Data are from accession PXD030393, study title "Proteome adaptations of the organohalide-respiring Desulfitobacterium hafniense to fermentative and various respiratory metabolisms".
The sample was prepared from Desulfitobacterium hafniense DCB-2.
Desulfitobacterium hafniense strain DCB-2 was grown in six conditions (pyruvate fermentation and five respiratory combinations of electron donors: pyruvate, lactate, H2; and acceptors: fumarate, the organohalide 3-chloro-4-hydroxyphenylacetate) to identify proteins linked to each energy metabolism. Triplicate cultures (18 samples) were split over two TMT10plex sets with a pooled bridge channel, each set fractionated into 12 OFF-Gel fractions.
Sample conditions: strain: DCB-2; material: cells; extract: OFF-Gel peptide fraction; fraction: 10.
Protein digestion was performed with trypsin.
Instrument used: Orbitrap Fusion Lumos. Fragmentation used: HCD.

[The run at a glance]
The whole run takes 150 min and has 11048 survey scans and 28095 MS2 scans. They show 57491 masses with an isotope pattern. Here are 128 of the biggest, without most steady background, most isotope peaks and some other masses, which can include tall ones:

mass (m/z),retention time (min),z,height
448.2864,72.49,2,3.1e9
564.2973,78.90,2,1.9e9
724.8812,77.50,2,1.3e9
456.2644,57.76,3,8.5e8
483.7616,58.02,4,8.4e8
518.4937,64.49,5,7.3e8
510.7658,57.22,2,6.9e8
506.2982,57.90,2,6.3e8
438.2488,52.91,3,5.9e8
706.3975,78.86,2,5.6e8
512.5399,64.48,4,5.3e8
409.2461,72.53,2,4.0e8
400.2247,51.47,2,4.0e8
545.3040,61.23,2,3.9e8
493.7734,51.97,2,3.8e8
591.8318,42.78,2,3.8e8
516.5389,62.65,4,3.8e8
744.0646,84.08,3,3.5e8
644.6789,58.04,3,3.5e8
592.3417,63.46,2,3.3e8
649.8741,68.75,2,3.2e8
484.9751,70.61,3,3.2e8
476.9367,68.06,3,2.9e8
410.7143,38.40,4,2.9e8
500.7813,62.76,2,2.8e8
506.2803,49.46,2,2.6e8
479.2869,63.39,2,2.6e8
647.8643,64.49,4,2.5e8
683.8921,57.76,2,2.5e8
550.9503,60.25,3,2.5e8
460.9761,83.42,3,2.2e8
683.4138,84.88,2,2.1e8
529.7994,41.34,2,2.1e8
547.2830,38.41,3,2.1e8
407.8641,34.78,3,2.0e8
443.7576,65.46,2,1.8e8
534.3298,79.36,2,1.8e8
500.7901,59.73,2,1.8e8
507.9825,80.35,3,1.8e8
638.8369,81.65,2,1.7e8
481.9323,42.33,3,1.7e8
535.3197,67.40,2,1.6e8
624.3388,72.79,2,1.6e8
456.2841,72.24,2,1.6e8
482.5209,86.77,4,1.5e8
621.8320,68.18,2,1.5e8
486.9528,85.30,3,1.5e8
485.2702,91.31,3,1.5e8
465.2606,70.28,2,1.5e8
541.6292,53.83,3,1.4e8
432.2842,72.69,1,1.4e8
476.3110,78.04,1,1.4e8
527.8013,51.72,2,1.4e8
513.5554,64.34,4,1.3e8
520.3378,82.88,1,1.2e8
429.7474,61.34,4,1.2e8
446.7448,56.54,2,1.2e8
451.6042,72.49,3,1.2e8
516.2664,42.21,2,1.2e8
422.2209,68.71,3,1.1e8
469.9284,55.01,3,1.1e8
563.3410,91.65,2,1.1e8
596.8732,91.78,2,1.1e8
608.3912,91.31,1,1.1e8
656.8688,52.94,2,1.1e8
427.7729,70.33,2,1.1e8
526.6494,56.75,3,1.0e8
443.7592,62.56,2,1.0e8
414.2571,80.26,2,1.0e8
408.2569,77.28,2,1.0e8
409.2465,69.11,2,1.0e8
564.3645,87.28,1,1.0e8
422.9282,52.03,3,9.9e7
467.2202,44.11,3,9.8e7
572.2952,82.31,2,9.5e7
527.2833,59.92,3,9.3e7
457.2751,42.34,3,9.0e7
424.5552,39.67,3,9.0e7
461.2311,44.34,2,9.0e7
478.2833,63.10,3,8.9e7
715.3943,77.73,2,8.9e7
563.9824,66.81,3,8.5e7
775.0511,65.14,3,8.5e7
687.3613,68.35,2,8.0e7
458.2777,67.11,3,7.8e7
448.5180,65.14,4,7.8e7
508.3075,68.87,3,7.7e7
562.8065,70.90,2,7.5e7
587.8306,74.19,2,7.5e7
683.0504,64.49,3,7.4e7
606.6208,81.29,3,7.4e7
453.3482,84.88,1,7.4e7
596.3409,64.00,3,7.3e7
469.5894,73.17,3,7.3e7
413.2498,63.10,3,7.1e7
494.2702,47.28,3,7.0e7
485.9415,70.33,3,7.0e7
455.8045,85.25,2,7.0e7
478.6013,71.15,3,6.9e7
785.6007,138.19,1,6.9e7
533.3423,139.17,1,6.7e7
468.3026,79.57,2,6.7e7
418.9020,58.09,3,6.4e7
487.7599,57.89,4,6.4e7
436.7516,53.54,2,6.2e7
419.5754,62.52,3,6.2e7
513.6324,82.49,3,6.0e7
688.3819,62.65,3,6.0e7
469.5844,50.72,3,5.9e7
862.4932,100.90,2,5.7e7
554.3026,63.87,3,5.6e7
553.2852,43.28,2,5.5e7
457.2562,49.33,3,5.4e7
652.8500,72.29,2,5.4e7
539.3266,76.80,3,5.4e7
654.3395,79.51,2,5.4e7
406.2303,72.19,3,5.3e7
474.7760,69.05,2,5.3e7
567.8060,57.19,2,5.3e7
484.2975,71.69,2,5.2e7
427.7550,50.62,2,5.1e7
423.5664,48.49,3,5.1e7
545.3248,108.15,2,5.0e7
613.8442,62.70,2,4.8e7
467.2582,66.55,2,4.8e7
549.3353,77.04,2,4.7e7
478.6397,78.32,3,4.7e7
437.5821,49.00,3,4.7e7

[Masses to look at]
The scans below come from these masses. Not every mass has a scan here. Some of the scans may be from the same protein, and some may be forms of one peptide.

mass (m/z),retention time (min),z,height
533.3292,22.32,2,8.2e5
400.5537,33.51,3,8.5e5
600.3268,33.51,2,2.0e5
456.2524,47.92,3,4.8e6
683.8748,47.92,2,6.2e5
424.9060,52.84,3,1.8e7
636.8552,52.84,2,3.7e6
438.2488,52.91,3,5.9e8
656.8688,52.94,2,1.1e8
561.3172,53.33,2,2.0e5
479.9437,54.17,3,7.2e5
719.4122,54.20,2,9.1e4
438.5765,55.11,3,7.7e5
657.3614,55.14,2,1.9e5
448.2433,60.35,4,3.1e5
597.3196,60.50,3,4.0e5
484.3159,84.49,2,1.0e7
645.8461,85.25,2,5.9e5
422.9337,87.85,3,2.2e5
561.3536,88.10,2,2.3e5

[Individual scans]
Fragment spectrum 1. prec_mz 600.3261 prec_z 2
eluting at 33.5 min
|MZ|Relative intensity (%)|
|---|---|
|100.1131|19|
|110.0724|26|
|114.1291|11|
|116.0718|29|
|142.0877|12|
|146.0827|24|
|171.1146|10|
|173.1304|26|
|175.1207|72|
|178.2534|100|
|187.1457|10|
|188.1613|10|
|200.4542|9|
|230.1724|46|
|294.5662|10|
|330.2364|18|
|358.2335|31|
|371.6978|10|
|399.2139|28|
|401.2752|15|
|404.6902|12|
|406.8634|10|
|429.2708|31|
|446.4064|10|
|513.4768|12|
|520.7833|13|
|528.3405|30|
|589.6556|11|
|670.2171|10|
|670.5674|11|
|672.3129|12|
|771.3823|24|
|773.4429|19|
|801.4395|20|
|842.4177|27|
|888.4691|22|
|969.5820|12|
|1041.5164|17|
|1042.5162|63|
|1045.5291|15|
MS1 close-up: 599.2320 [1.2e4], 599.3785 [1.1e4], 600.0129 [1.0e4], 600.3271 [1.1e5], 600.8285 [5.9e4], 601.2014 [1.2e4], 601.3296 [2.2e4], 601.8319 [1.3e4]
Top hit: (tmt)-QAVSGESHR
Match probability: 0.99
Lower-ranked matches: -
Fragment matches: 175.12 y1, 399.21 y3, 672.31 y6, 771.38 y7, 842.42 y8, 358.23 b1, 429.27 b2, 528.34 b3, 801.44 b6, 888.47 b7, 330.24 a1, 401.28 a2, 773.44 a6, 110.07 immonium H, 230.17 tag ion

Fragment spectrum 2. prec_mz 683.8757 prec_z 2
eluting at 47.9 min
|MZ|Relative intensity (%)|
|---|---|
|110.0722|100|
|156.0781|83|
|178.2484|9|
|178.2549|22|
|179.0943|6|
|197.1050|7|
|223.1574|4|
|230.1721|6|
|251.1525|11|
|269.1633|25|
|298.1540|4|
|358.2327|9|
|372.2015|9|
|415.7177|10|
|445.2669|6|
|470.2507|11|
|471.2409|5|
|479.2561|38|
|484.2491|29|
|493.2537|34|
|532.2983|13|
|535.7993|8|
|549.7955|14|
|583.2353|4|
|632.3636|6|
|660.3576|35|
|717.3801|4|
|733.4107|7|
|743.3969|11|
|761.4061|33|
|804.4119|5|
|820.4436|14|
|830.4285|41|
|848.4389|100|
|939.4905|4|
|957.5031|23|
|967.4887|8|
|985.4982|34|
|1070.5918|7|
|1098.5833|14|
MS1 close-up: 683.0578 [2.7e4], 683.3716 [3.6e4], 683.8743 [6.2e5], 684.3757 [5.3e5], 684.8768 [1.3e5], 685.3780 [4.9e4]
Top hit: (tmt)-QSSQTSHLIH
Match probability: 0.99
Lower-ranked matches: -
Fragment matches: 156.08 y1, 269.16 y2, 358.23 b1, 445.27 b2, 532.30 b3, 660.36 b4, 761.41 b5, 848.44 b6, 985.50 b7, 493.25 b7 2+, 1098.58 b8, 549.80 b8 2+, 251.15 y2-H2O, 743.40 b5-H2O, 830.43 b6-H2O, 967.49 b7-H2O, 484.25 b7-H2O 2+, 632.36 a4, 733.41 a5, 820.44 a6, 957.50 a7, 1070.59 a8, 110.07 immonium H, 230.17 tag ion

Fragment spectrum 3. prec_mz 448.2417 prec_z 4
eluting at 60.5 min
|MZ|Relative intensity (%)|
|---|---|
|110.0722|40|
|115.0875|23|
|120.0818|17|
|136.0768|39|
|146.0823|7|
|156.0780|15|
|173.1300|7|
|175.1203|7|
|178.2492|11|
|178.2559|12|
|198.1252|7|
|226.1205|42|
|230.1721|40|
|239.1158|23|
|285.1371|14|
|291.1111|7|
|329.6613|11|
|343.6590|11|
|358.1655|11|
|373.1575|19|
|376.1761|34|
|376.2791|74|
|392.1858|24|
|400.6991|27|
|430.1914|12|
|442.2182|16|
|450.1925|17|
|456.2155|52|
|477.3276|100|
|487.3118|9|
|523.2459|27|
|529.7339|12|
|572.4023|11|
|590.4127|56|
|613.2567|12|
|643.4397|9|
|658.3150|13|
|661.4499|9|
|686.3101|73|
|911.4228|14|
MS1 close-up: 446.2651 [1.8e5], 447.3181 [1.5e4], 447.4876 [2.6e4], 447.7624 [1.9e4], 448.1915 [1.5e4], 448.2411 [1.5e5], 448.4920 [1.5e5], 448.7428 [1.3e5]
Top hit: THHFYPQM(ox)AALTK(tmt)
Match probability: 0.99
Lower-ranked matches: -
Fragment matches: 376.28 y1, 477.33 y2, 590.41 y3, 661.45 y4, 239.12 b2, 376.18 b3, 523.25 b4, 686.31 b5, 343.66 b5 2+, 392.19 b6 2+, 911.42 b7, 456.22 b7 2+, 529.73 b8 2+, 572.40 y3-H2O, 643.44 y4-H2O, 358.17 b3-H2O, 658.32 a5, 198.13 internal PQ-CO, 226.12 internal PQ, 285.14 internal HF, 373.16 internal PQM(ox), 110.07 immonium H, 120.08 immonium F, 136.08 immonium Y, 230.17 tag ion

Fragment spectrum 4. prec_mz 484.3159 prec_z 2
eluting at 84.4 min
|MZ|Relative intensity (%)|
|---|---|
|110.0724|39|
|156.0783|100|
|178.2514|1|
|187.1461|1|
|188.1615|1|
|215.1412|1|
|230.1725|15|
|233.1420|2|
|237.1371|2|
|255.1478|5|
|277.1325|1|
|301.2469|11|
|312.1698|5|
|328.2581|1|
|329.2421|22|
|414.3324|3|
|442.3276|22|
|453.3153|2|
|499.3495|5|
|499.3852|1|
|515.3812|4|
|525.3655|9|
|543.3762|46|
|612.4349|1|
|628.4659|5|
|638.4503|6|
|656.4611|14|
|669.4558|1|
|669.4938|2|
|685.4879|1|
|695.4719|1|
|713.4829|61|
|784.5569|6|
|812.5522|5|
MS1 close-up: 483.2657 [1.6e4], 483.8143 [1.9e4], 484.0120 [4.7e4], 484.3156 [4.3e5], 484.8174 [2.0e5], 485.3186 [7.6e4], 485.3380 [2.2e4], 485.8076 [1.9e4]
Top hit: (tmt)-VLTIGVH
Match probability: 0.99
Lower-ranked matches: -
Fragment matches: 156.08 y1, 255.15 y2, 312.17 y3, 329.24 b1, 442.33 b2, 543.38 b3, 656.46 b4, 713.48 b5, 812.55 b6, 237.14 y2-H2O, 525.37 b3-H2O, 638.45 b4-H2O, 695.47 b5-H2O, 301.25 a1, 414.33 a2, 515.38 a3, 628.47 a4, 685.49 a5, 784.56 a6, 187.15 internal LT-CO, 215.14 internal LT, 110.07 immonium H, 230.17 tag ion

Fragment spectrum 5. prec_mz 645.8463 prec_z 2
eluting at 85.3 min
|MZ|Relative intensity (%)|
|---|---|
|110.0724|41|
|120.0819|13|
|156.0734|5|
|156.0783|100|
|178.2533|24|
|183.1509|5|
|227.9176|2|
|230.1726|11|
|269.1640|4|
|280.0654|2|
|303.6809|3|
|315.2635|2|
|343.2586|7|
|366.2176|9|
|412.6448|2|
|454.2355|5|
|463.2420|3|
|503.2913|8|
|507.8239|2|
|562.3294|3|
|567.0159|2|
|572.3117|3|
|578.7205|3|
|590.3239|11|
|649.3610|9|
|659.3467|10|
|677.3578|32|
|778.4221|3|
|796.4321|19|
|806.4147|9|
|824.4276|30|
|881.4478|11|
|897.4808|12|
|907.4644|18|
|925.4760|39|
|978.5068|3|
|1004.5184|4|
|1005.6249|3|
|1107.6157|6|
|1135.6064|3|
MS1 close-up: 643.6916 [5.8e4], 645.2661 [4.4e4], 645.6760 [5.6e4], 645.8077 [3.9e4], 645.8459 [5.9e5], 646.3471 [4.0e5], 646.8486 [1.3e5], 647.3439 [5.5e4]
Top hit: (tmt)-LC(cam)SSFTPIH
Match probability: 0.99
Lower-ranked matches: -
Fragment matches: 156.08 y1, 269.16 y2, 366.22 y3, 343.26 b1, 503.29 b2, 590.32 b3, 677.36 b4, 824.43 b5, 925.48 b6, 1135.61 b8, 572.31 b3-H2O, 659.35 b4-H2O, 806.41 b5-H2O, 907.46 b6-H2O, 1004.52 b7-H2O, 315.26 a1, 562.33 a3, 649.36 a4, 796.43 a5, 897.48 a6, 1107.62 a8, 110.07 immonium H, 120.08 immonium F, 230.17 tag ion

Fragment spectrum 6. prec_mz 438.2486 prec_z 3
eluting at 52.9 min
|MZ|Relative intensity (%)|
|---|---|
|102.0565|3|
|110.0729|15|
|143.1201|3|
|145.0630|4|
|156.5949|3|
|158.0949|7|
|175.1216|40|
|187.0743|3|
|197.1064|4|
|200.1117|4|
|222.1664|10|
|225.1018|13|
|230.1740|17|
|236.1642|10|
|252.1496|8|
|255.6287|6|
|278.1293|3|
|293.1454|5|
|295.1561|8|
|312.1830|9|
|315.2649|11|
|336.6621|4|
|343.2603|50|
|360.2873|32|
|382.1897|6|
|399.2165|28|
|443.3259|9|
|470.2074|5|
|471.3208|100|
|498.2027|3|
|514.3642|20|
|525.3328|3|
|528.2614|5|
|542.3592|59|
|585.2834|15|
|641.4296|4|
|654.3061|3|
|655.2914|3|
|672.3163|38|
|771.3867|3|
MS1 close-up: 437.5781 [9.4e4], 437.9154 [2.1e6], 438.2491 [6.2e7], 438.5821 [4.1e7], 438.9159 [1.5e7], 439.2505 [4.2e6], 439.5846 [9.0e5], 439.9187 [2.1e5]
Against scan 1, the neutral mass is about 113.09 Da heavier. The peaks in common include that scan's y1, y3, y6 and y7. Shifted by that mass: that scan's b1 to 471.32 (b2 here), b2 to 542.36 (b3 here), b3 to 641.43 (b4 here).
Top hit: (tmt)-LQAVSGESHR
Match probability: 0.99
Lower-ranked matches: -
Fragment matches: 175.12 y1, 312.18 y2, 156.59 y2 2+, 399.22 y3, 200.11 y3 2+, 528.26 y4, 585.28 y5, 293.15 y5 2+, 672.32 y6, 336.66 y6 2+, 771.39 y7, 343.26 b1, 471.32 b2, 542.36 b3, 641.43 b4, 158.09 y1-NH3, 295.16 y2-NH3, 382.19 y3-NH3, 255.63 y4-H2O 2+, 654.31 y6-H2O, 655.29 y6-NH3, 525.33 b3-NH3, 315.26 a1, 443.33 a2, 514.36 a3, 145.06 internal SG, 187.07 internal GE, 197.11 internal SH-CO, 225.10 internal SH, 102.06 immonium E, 110.07 immonium H, 230.17 tag ion

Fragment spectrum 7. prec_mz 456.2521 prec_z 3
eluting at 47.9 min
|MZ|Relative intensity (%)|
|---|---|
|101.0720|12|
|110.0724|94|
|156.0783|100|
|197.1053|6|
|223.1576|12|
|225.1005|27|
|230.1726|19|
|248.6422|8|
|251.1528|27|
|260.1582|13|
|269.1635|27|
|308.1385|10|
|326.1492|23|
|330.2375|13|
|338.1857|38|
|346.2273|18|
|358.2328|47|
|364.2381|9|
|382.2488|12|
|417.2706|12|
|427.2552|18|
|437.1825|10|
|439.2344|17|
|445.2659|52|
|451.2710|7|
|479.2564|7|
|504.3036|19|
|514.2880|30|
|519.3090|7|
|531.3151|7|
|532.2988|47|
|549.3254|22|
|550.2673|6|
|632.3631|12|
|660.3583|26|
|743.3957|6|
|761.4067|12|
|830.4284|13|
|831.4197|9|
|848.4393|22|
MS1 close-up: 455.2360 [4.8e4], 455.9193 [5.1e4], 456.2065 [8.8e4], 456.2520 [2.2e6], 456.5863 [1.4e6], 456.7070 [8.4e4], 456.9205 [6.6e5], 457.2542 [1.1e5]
The same neutral mass as scan 2, in a different charge state and at about the same time. Shared peaks include that scan's b1, b2, b3, b4, b5, b6, y1 and y2.
Top hit: (tmt)-QSSQTSHLIH
Match probability: 0.99
Lower-ranked matches: -
Fragment matches: 156.08 y1, 269.16 y2, 382.25 y3, 519.31 y4, 260.16 y4 2+, 358.23 b1, 445.27 b2, 532.30 b3, 660.36 b4, 761.41 b5, 848.44 b6, 251.15 y2-H2O, 364.24 y3-H2O, 427.26 b2-H2O, 514.29 b3-H2O, 743.40 b5-H2O, 830.43 b6-H2O, 831.42 b6-NH3, 330.24 a1, 417.27 a2, 504.30 a3, 632.36 a4, 197.11 internal SH-CO, 225.10 internal SH, 308.14 internal TSH-H2O, 326.15 internal TSH, 338.19 internal SHL, 439.23 internal TSHL, 451.27 internal SHLI, 101.07 immonium Q, 110.07 immonium H, 230.17 tag ion

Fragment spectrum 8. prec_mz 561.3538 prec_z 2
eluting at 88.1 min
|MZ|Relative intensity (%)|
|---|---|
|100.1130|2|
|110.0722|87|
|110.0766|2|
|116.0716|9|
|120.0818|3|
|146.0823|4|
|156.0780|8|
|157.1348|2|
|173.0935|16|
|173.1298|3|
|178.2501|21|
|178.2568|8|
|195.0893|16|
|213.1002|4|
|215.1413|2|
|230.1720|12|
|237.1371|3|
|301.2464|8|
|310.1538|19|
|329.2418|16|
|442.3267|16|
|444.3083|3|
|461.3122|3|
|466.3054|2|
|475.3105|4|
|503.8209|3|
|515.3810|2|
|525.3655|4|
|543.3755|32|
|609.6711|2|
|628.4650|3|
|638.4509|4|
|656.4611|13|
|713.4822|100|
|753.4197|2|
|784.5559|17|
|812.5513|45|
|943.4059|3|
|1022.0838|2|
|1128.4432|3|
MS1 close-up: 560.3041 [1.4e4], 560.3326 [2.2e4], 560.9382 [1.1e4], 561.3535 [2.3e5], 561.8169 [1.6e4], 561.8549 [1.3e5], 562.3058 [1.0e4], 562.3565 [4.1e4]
Relative to scan 4, the neutral mass is about 154.08 Da heavier. Shared peaks include scan 4's b1, b2, b3, b4, b5 and b6. Shifted by that mass: scan 4's y1 to 310.15 (y3 here).
Top hit: (tmt)-VLTIGVHGP
Match probability: 0.99
Lower-ranked matches: -
Fragment matches: 116.07 y1, 173.09 y2, 310.15 y3, 329.24 b1, 442.33 b2, 543.38 b3, 656.46 b4, 713.48 b5, 812.55 b6, 475.31 b7 2+, 503.82 b8 2+, 525.37 b3-H2O, 638.45 b4-H2O, 466.31 b7-H2O 2+, 301.25 a1, 515.38 a3, 628.47 a4, 784.56 a6, 195.09 internal HG, 215.14 internal LT, 237.14 internal VH, 110.07 immonium H, 230.17 tag ion

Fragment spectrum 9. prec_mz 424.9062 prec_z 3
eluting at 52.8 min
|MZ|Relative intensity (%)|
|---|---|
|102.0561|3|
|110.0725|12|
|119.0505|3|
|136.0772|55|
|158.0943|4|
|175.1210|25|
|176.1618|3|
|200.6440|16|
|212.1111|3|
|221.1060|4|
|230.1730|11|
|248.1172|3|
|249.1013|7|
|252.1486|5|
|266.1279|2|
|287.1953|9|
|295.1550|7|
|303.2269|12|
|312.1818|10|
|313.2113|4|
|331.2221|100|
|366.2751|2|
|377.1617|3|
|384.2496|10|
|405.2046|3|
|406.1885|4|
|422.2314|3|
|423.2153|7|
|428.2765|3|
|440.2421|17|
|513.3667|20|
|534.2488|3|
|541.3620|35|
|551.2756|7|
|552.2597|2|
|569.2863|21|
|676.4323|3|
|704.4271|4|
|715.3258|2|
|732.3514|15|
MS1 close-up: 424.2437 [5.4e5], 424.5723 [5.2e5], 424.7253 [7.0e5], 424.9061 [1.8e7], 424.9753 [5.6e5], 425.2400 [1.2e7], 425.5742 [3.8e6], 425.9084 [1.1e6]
Top hit: (tmt)-TPLYEQHR
Match probability: 0.99
Lower-ranked matches: -
Fragment matches: 175.12 y1, 312.18 y2, 440.24 y3, 569.29 y4, 732.35 y5, 331.22 b1, 428.28 b2, 541.36 b3, 704.43 b4, 158.09 y1-NH3, 295.16 y2-NH3, 422.23 y3-H2O, 212.11 y3-NH3 2+, 551.28 y4-H2O, 552.26 y4-NH3, 715.33 y5-NH3, 303.23 a1, 513.37 a3, 676.43 a4, 266.13 internal QH, 102.06 immonium E, 110.07 immonium H, 136.08 immonium Y, 230.17 tag ion

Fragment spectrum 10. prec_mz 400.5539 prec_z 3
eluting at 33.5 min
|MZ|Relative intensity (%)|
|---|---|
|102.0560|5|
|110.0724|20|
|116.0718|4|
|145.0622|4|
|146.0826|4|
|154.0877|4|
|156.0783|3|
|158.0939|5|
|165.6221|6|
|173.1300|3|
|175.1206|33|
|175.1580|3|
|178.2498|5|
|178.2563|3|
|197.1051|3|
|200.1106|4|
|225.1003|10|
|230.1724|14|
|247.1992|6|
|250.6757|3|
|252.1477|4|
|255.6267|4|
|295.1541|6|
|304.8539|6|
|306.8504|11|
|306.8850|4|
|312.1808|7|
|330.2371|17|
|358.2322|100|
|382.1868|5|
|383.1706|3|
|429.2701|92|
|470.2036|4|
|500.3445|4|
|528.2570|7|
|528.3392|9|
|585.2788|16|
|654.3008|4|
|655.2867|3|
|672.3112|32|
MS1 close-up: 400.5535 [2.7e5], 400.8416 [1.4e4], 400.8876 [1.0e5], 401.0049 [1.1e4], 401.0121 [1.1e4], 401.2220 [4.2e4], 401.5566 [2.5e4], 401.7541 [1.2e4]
The same neutral mass as scan 1, at another charge and at about the same time. Shared peaks include scan 1's b1, b2, b3, y1 and y6.
Top hit: (tmt)-QAVSGESHR
Match probability: 0.99
Lower-ranked matches: -
Fragment matches: 175.12 y1, 312.18 y2, 200.11 y3 2+, 528.26 y4, 585.28 y5, 672.31 y6, 358.23 b1, 429.27 b2, 528.34 b3, 158.09 y1-NH3, 295.15 y2-NH3, 382.19 y3-NH3, 255.63 y4-H2O 2+, 654.30 y6-H2O, 655.29 y6-NH3, 330.24 a1, 500.34 a3, 145.06 internal SG, 197.11 internal SH-CO, 225.10 internal SH, 102.06 immonium E, 110.07 immonium H, 230.17 tag ion

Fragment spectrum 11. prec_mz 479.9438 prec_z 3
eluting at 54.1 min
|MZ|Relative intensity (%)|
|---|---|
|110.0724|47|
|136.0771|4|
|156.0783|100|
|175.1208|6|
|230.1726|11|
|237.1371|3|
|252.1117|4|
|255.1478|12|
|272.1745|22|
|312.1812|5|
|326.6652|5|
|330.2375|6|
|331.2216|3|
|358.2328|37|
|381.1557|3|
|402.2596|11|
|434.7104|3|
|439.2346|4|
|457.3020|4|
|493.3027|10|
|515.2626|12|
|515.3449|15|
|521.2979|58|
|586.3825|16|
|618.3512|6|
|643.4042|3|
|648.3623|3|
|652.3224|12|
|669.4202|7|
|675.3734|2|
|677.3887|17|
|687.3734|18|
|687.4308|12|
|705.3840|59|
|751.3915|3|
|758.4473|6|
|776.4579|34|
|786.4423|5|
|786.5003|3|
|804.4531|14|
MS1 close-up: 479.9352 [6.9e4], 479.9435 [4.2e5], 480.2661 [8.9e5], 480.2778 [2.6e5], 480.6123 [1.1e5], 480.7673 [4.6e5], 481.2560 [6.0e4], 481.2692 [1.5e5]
Top hit: (tmt)-TALATVHNEPR
Match probability: 0.99
Lower-ranked matches: -
Fragment matches: 175.12 y1, 272.17 y2, 515.26 y4, 652.32 y5, 326.67 y5 2+, 751.39 y6, 331.22 b1, 402.26 b2, 515.34 b3, 586.38 b4, 687.43 b5, 786.50 b6, 255.15 y2-NH3, 669.42 b5-H2O, 381.16 internal HNE, 110.07 immonium H, 230.17 tag ion

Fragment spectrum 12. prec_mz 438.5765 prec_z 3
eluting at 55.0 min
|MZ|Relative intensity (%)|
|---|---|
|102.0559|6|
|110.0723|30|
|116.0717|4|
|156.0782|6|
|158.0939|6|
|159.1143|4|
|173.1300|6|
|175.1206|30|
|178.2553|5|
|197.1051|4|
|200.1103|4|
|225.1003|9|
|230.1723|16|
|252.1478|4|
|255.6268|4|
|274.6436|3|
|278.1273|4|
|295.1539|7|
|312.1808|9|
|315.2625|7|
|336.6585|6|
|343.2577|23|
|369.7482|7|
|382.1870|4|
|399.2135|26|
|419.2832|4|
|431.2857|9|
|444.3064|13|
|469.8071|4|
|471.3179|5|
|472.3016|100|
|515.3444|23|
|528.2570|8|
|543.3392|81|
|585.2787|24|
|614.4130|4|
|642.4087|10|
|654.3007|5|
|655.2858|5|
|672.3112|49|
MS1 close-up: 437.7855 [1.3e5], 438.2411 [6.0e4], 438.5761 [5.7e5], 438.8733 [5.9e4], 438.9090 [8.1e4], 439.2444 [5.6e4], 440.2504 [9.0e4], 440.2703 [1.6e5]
Relative to scan 6, this peptide measures about 0.98 Da heavier. Recurring here: scan 6's y1, y2, y3, y3 2+, y4, y5, y6 and y6 2+. Moved by the same mass: that scan's b2 to 472.30, b3 to 543.34, b4 to 642.41.
Top hit: (tmt)-LQ(deam)AVSGESHR
Match probability: 0.99
Lower-ranked matches: -
Fragment matches: 175.12 y1, 312.18 y2, 399.21 y3, 200.11 y3 2+, 528.26 y4, 585.28 y5, 672.31 y6, 336.66 y6 2+, 343.26 b1, 472.30 b2, 543.34 b3, 642.41 b4, 158.09 y1-NH3, 295.15 y2-NH3, 382.19 y3-NH3, 255.63 y4-H2O 2+, 654.30 y6-H2O, 655.29 y6-NH3, 315.26 a1, 444.31 a2, 515.34 a3, 614.41 a4, 197.11 internal SH-CO, 225.10 internal SH, 102.06 immonium E, 110.07 immonium H, 230.17 tag ion

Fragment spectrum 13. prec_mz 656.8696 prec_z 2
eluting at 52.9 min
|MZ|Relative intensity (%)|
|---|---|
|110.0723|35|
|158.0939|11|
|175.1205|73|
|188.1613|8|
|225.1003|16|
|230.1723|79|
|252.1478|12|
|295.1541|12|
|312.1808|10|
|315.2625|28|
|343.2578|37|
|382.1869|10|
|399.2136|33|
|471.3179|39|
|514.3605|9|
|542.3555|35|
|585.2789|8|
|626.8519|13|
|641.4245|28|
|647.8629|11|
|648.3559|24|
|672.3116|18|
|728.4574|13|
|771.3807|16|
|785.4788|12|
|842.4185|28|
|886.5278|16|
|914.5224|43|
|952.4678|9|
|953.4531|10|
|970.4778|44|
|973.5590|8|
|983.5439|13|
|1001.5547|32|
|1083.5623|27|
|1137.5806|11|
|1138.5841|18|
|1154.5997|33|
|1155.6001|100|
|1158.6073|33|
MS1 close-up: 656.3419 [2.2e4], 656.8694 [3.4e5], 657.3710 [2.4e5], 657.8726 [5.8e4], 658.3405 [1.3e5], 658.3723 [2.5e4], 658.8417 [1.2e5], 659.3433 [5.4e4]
Same neutral mass as scan 6, at another charge and at about the same time. Recurring here: that scan's b3, b4, y1, y2, y3, y5, y6 and y7.
Top hit: (tmt)-LQAVSGESHR
Match probability: 0.99
Lower-ranked matches: -
Fragment matches: 175.12 y1, 312.18 y2, 399.21 y3, 585.28 y5, 672.31 y6, 771.38 y7, 842.42 y8, 970.48 y9, 343.26 b1, 471.32 b2, 542.36 b3, 641.42 b4, 728.46 b5, 785.48 b6, 914.52 b7, 1001.55 b8, 158.09 y1-NH3, 295.15 y2-NH3, 382.19 y3-NH3, 952.47 y9-H2O, 953.45 y9-NH3, 983.54 b8-H2O, 315.26 a1, 514.36 a3, 886.53 a7, 973.56 a8, 647.86 p-H2O 2+, 648.36 p-NH3 2+, 225.10 internal SH, 110.07 immonium H, 230.17 tag ion

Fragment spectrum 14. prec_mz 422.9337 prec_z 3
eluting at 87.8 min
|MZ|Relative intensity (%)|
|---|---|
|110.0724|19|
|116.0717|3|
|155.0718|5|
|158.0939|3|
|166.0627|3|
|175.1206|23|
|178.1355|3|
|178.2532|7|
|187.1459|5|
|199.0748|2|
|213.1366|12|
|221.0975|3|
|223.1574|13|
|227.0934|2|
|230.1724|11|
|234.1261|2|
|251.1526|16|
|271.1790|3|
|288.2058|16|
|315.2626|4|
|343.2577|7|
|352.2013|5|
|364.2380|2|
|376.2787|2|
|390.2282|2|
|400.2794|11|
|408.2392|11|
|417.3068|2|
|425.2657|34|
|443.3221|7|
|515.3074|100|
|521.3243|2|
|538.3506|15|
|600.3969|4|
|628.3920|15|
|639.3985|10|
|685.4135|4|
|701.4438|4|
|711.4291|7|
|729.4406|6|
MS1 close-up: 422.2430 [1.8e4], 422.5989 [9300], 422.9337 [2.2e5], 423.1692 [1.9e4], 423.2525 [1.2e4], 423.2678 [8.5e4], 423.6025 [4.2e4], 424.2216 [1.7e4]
Top hit: (tmt)-LGDLTIHIR
Match probability: 0.99
Lower-ranked matches: -
Fragment matches: 175.12 y1, 288.21 y2, 425.27 y3, 213.14 y3 2+, 538.35 y4, 639.40 y5, 343.26 b1, 400.28 b2, 515.31 b3, 628.39 b4, 729.44 b5, 158.09 y1-NH3, 271.18 y2-NH3, 408.24 y3-NH3, 521.32 y4-NH3, 711.43 b5-H2O, 315.26 a1, 600.40 a4, 701.44 a5, 223.16 internal IH-CO, 251.15 internal IH, 352.20 internal TIH, 364.24 internal IHI, 110.07 immonium H, 230.17 tag ion

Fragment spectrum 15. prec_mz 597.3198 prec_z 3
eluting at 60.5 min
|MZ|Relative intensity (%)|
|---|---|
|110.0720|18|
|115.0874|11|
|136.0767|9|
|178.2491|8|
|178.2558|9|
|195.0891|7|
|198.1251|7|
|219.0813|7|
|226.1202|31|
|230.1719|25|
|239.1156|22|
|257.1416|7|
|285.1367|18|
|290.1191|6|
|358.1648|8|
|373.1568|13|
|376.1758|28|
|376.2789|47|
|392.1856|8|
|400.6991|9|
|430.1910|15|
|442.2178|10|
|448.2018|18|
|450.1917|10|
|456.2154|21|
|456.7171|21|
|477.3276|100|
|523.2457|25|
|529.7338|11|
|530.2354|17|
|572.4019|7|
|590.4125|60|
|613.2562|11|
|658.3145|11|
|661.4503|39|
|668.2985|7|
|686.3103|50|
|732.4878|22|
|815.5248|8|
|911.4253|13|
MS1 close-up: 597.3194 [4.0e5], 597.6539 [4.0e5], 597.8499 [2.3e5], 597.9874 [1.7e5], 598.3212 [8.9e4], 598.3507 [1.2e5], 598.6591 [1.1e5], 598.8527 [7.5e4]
Same neutral mass as scan 3, in a different charge state and at about the same time. Shared peaks include that scan's b6 2+, b7, b7 2+, b8 2+, y1, y2, y3 and y4.
Top hit: THHFYPQM(ox)AALTK(tmt)
Match probability: 0.99
Lower-ranked matches: -
Fragment matches: 376.28 y1, 477.33 y2, 590.41 y3, 661.45 y4, 732.49 y5, 239.12 b2, 376.18 b3, 523.25 b4, 686.31 b5, 392.19 b6 2+, 911.43 b7, 456.22 b7 2+, 529.73 b8 2+, 572.40 y3-H2O, 815.52 y6-CH4SO, 358.16 b3-H2O, 668.30 b5-H2O, 658.31 a5, 198.13 internal PQ-CO, 219.08 internal M(ox)A, 226.12 internal PQ, 257.14 internal HF-CO, 285.14 internal HF, 290.12 internal M(ox)AA, 373.16 internal PQM(ox), 448.20 internal HFY, 110.07 immonium H, 136.08 immonium Y, 230.17 tag ion, 456.72 b7 2+ 13C

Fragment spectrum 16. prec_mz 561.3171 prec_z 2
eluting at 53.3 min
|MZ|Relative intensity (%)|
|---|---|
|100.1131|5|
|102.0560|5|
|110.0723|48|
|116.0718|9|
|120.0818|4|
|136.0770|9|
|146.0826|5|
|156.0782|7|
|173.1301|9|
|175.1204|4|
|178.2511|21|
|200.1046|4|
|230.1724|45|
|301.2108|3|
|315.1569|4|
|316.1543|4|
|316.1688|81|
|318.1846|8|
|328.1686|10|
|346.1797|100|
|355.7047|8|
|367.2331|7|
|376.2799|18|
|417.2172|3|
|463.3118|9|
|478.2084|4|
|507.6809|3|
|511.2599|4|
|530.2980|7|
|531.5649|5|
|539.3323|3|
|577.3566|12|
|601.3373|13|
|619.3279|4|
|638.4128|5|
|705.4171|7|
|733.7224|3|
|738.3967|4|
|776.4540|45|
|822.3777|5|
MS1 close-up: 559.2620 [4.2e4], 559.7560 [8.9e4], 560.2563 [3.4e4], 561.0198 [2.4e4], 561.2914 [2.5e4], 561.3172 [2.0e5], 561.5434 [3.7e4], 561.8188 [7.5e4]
Top hit: no reliable match

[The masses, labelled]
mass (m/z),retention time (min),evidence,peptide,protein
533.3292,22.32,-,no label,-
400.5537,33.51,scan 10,(tmt)-QAVSGESHR,LUD domain-containing protein (B8G046)
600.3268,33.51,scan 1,(tmt)-QAVSGESHR,LUD domain-containing protein (B8G046)
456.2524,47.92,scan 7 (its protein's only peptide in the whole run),(tmt)-QSSQTSHLIH,5-carboxymethyl-2-hydroxymuconate Delta-isomerase (B8G018) (rests on one peptide)
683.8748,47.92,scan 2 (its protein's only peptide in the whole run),(tmt)-QSSQTSHLIH,5-carboxymethyl-2-hydroxymuconate Delta-isomerase (B8G018) (rests on one peptide)
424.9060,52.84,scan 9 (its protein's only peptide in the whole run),(tmt)-TPLYEQHR,gcvT (rests on one peptide)
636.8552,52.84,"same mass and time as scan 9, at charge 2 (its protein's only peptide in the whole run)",(tmt)-TPLYEQHR,gcvT (rests on one peptide)
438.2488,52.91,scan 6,(tmt)-LQAVSGESHR,LUD domain-containing protein (B8G046)
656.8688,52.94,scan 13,(tmt)-LQAVSGESHR,LUD domain-containing protein (B8G046)
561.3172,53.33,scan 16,no label,-
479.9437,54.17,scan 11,(tmt)-TALATVHNEPR,LUD domain-containing protein (B8G046)
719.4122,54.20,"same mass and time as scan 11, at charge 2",(tmt)-TALATVHNEPR,LUD domain-containing protein (B8G046)
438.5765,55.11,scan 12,(tmt)-LQ(deam)AVSGESHR,LUD domain-containing protein (B8G046)
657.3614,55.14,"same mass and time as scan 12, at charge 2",(tmt)-LQ(deam)AVSGESHR,LUD domain-containing protein (B8G046)
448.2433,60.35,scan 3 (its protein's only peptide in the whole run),THHFYPQM(ox)AALTK(tmt),Cytoplasmic chaperone TorD family protein (B8FTD7) (rests on one peptide)
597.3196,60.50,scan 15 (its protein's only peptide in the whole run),THHFYPQM(ox)AALTK(tmt),Cytoplasmic chaperone TorD family protein (B8FTD7) (rests on one peptide)
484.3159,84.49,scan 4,(tmt)-VLTIGVH,LUD domain-containing protein (B8G046)
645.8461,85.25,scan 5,(tmt)-LC(cam)SSFTPIH,LUD domain-containing protein (B8G046)
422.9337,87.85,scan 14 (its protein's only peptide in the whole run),(tmt)-LGDLTIHIR,Methyl-accepting chemotaxis sensory transducer (B8FXN6) (rests on one peptide)
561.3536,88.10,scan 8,(tmt)-VLTIGVHGP,LUD domain-containing protein (B8G046)

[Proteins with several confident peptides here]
- Scans 1, 4, 5, 6, 8, 10, 11, 12 and 13: 6 peptides of LUD domain-containing protein (Dhaf_3084, B8G046). These scans cover residues 15-24, 111-119, 134-144 and 164-172 of its 191 residues.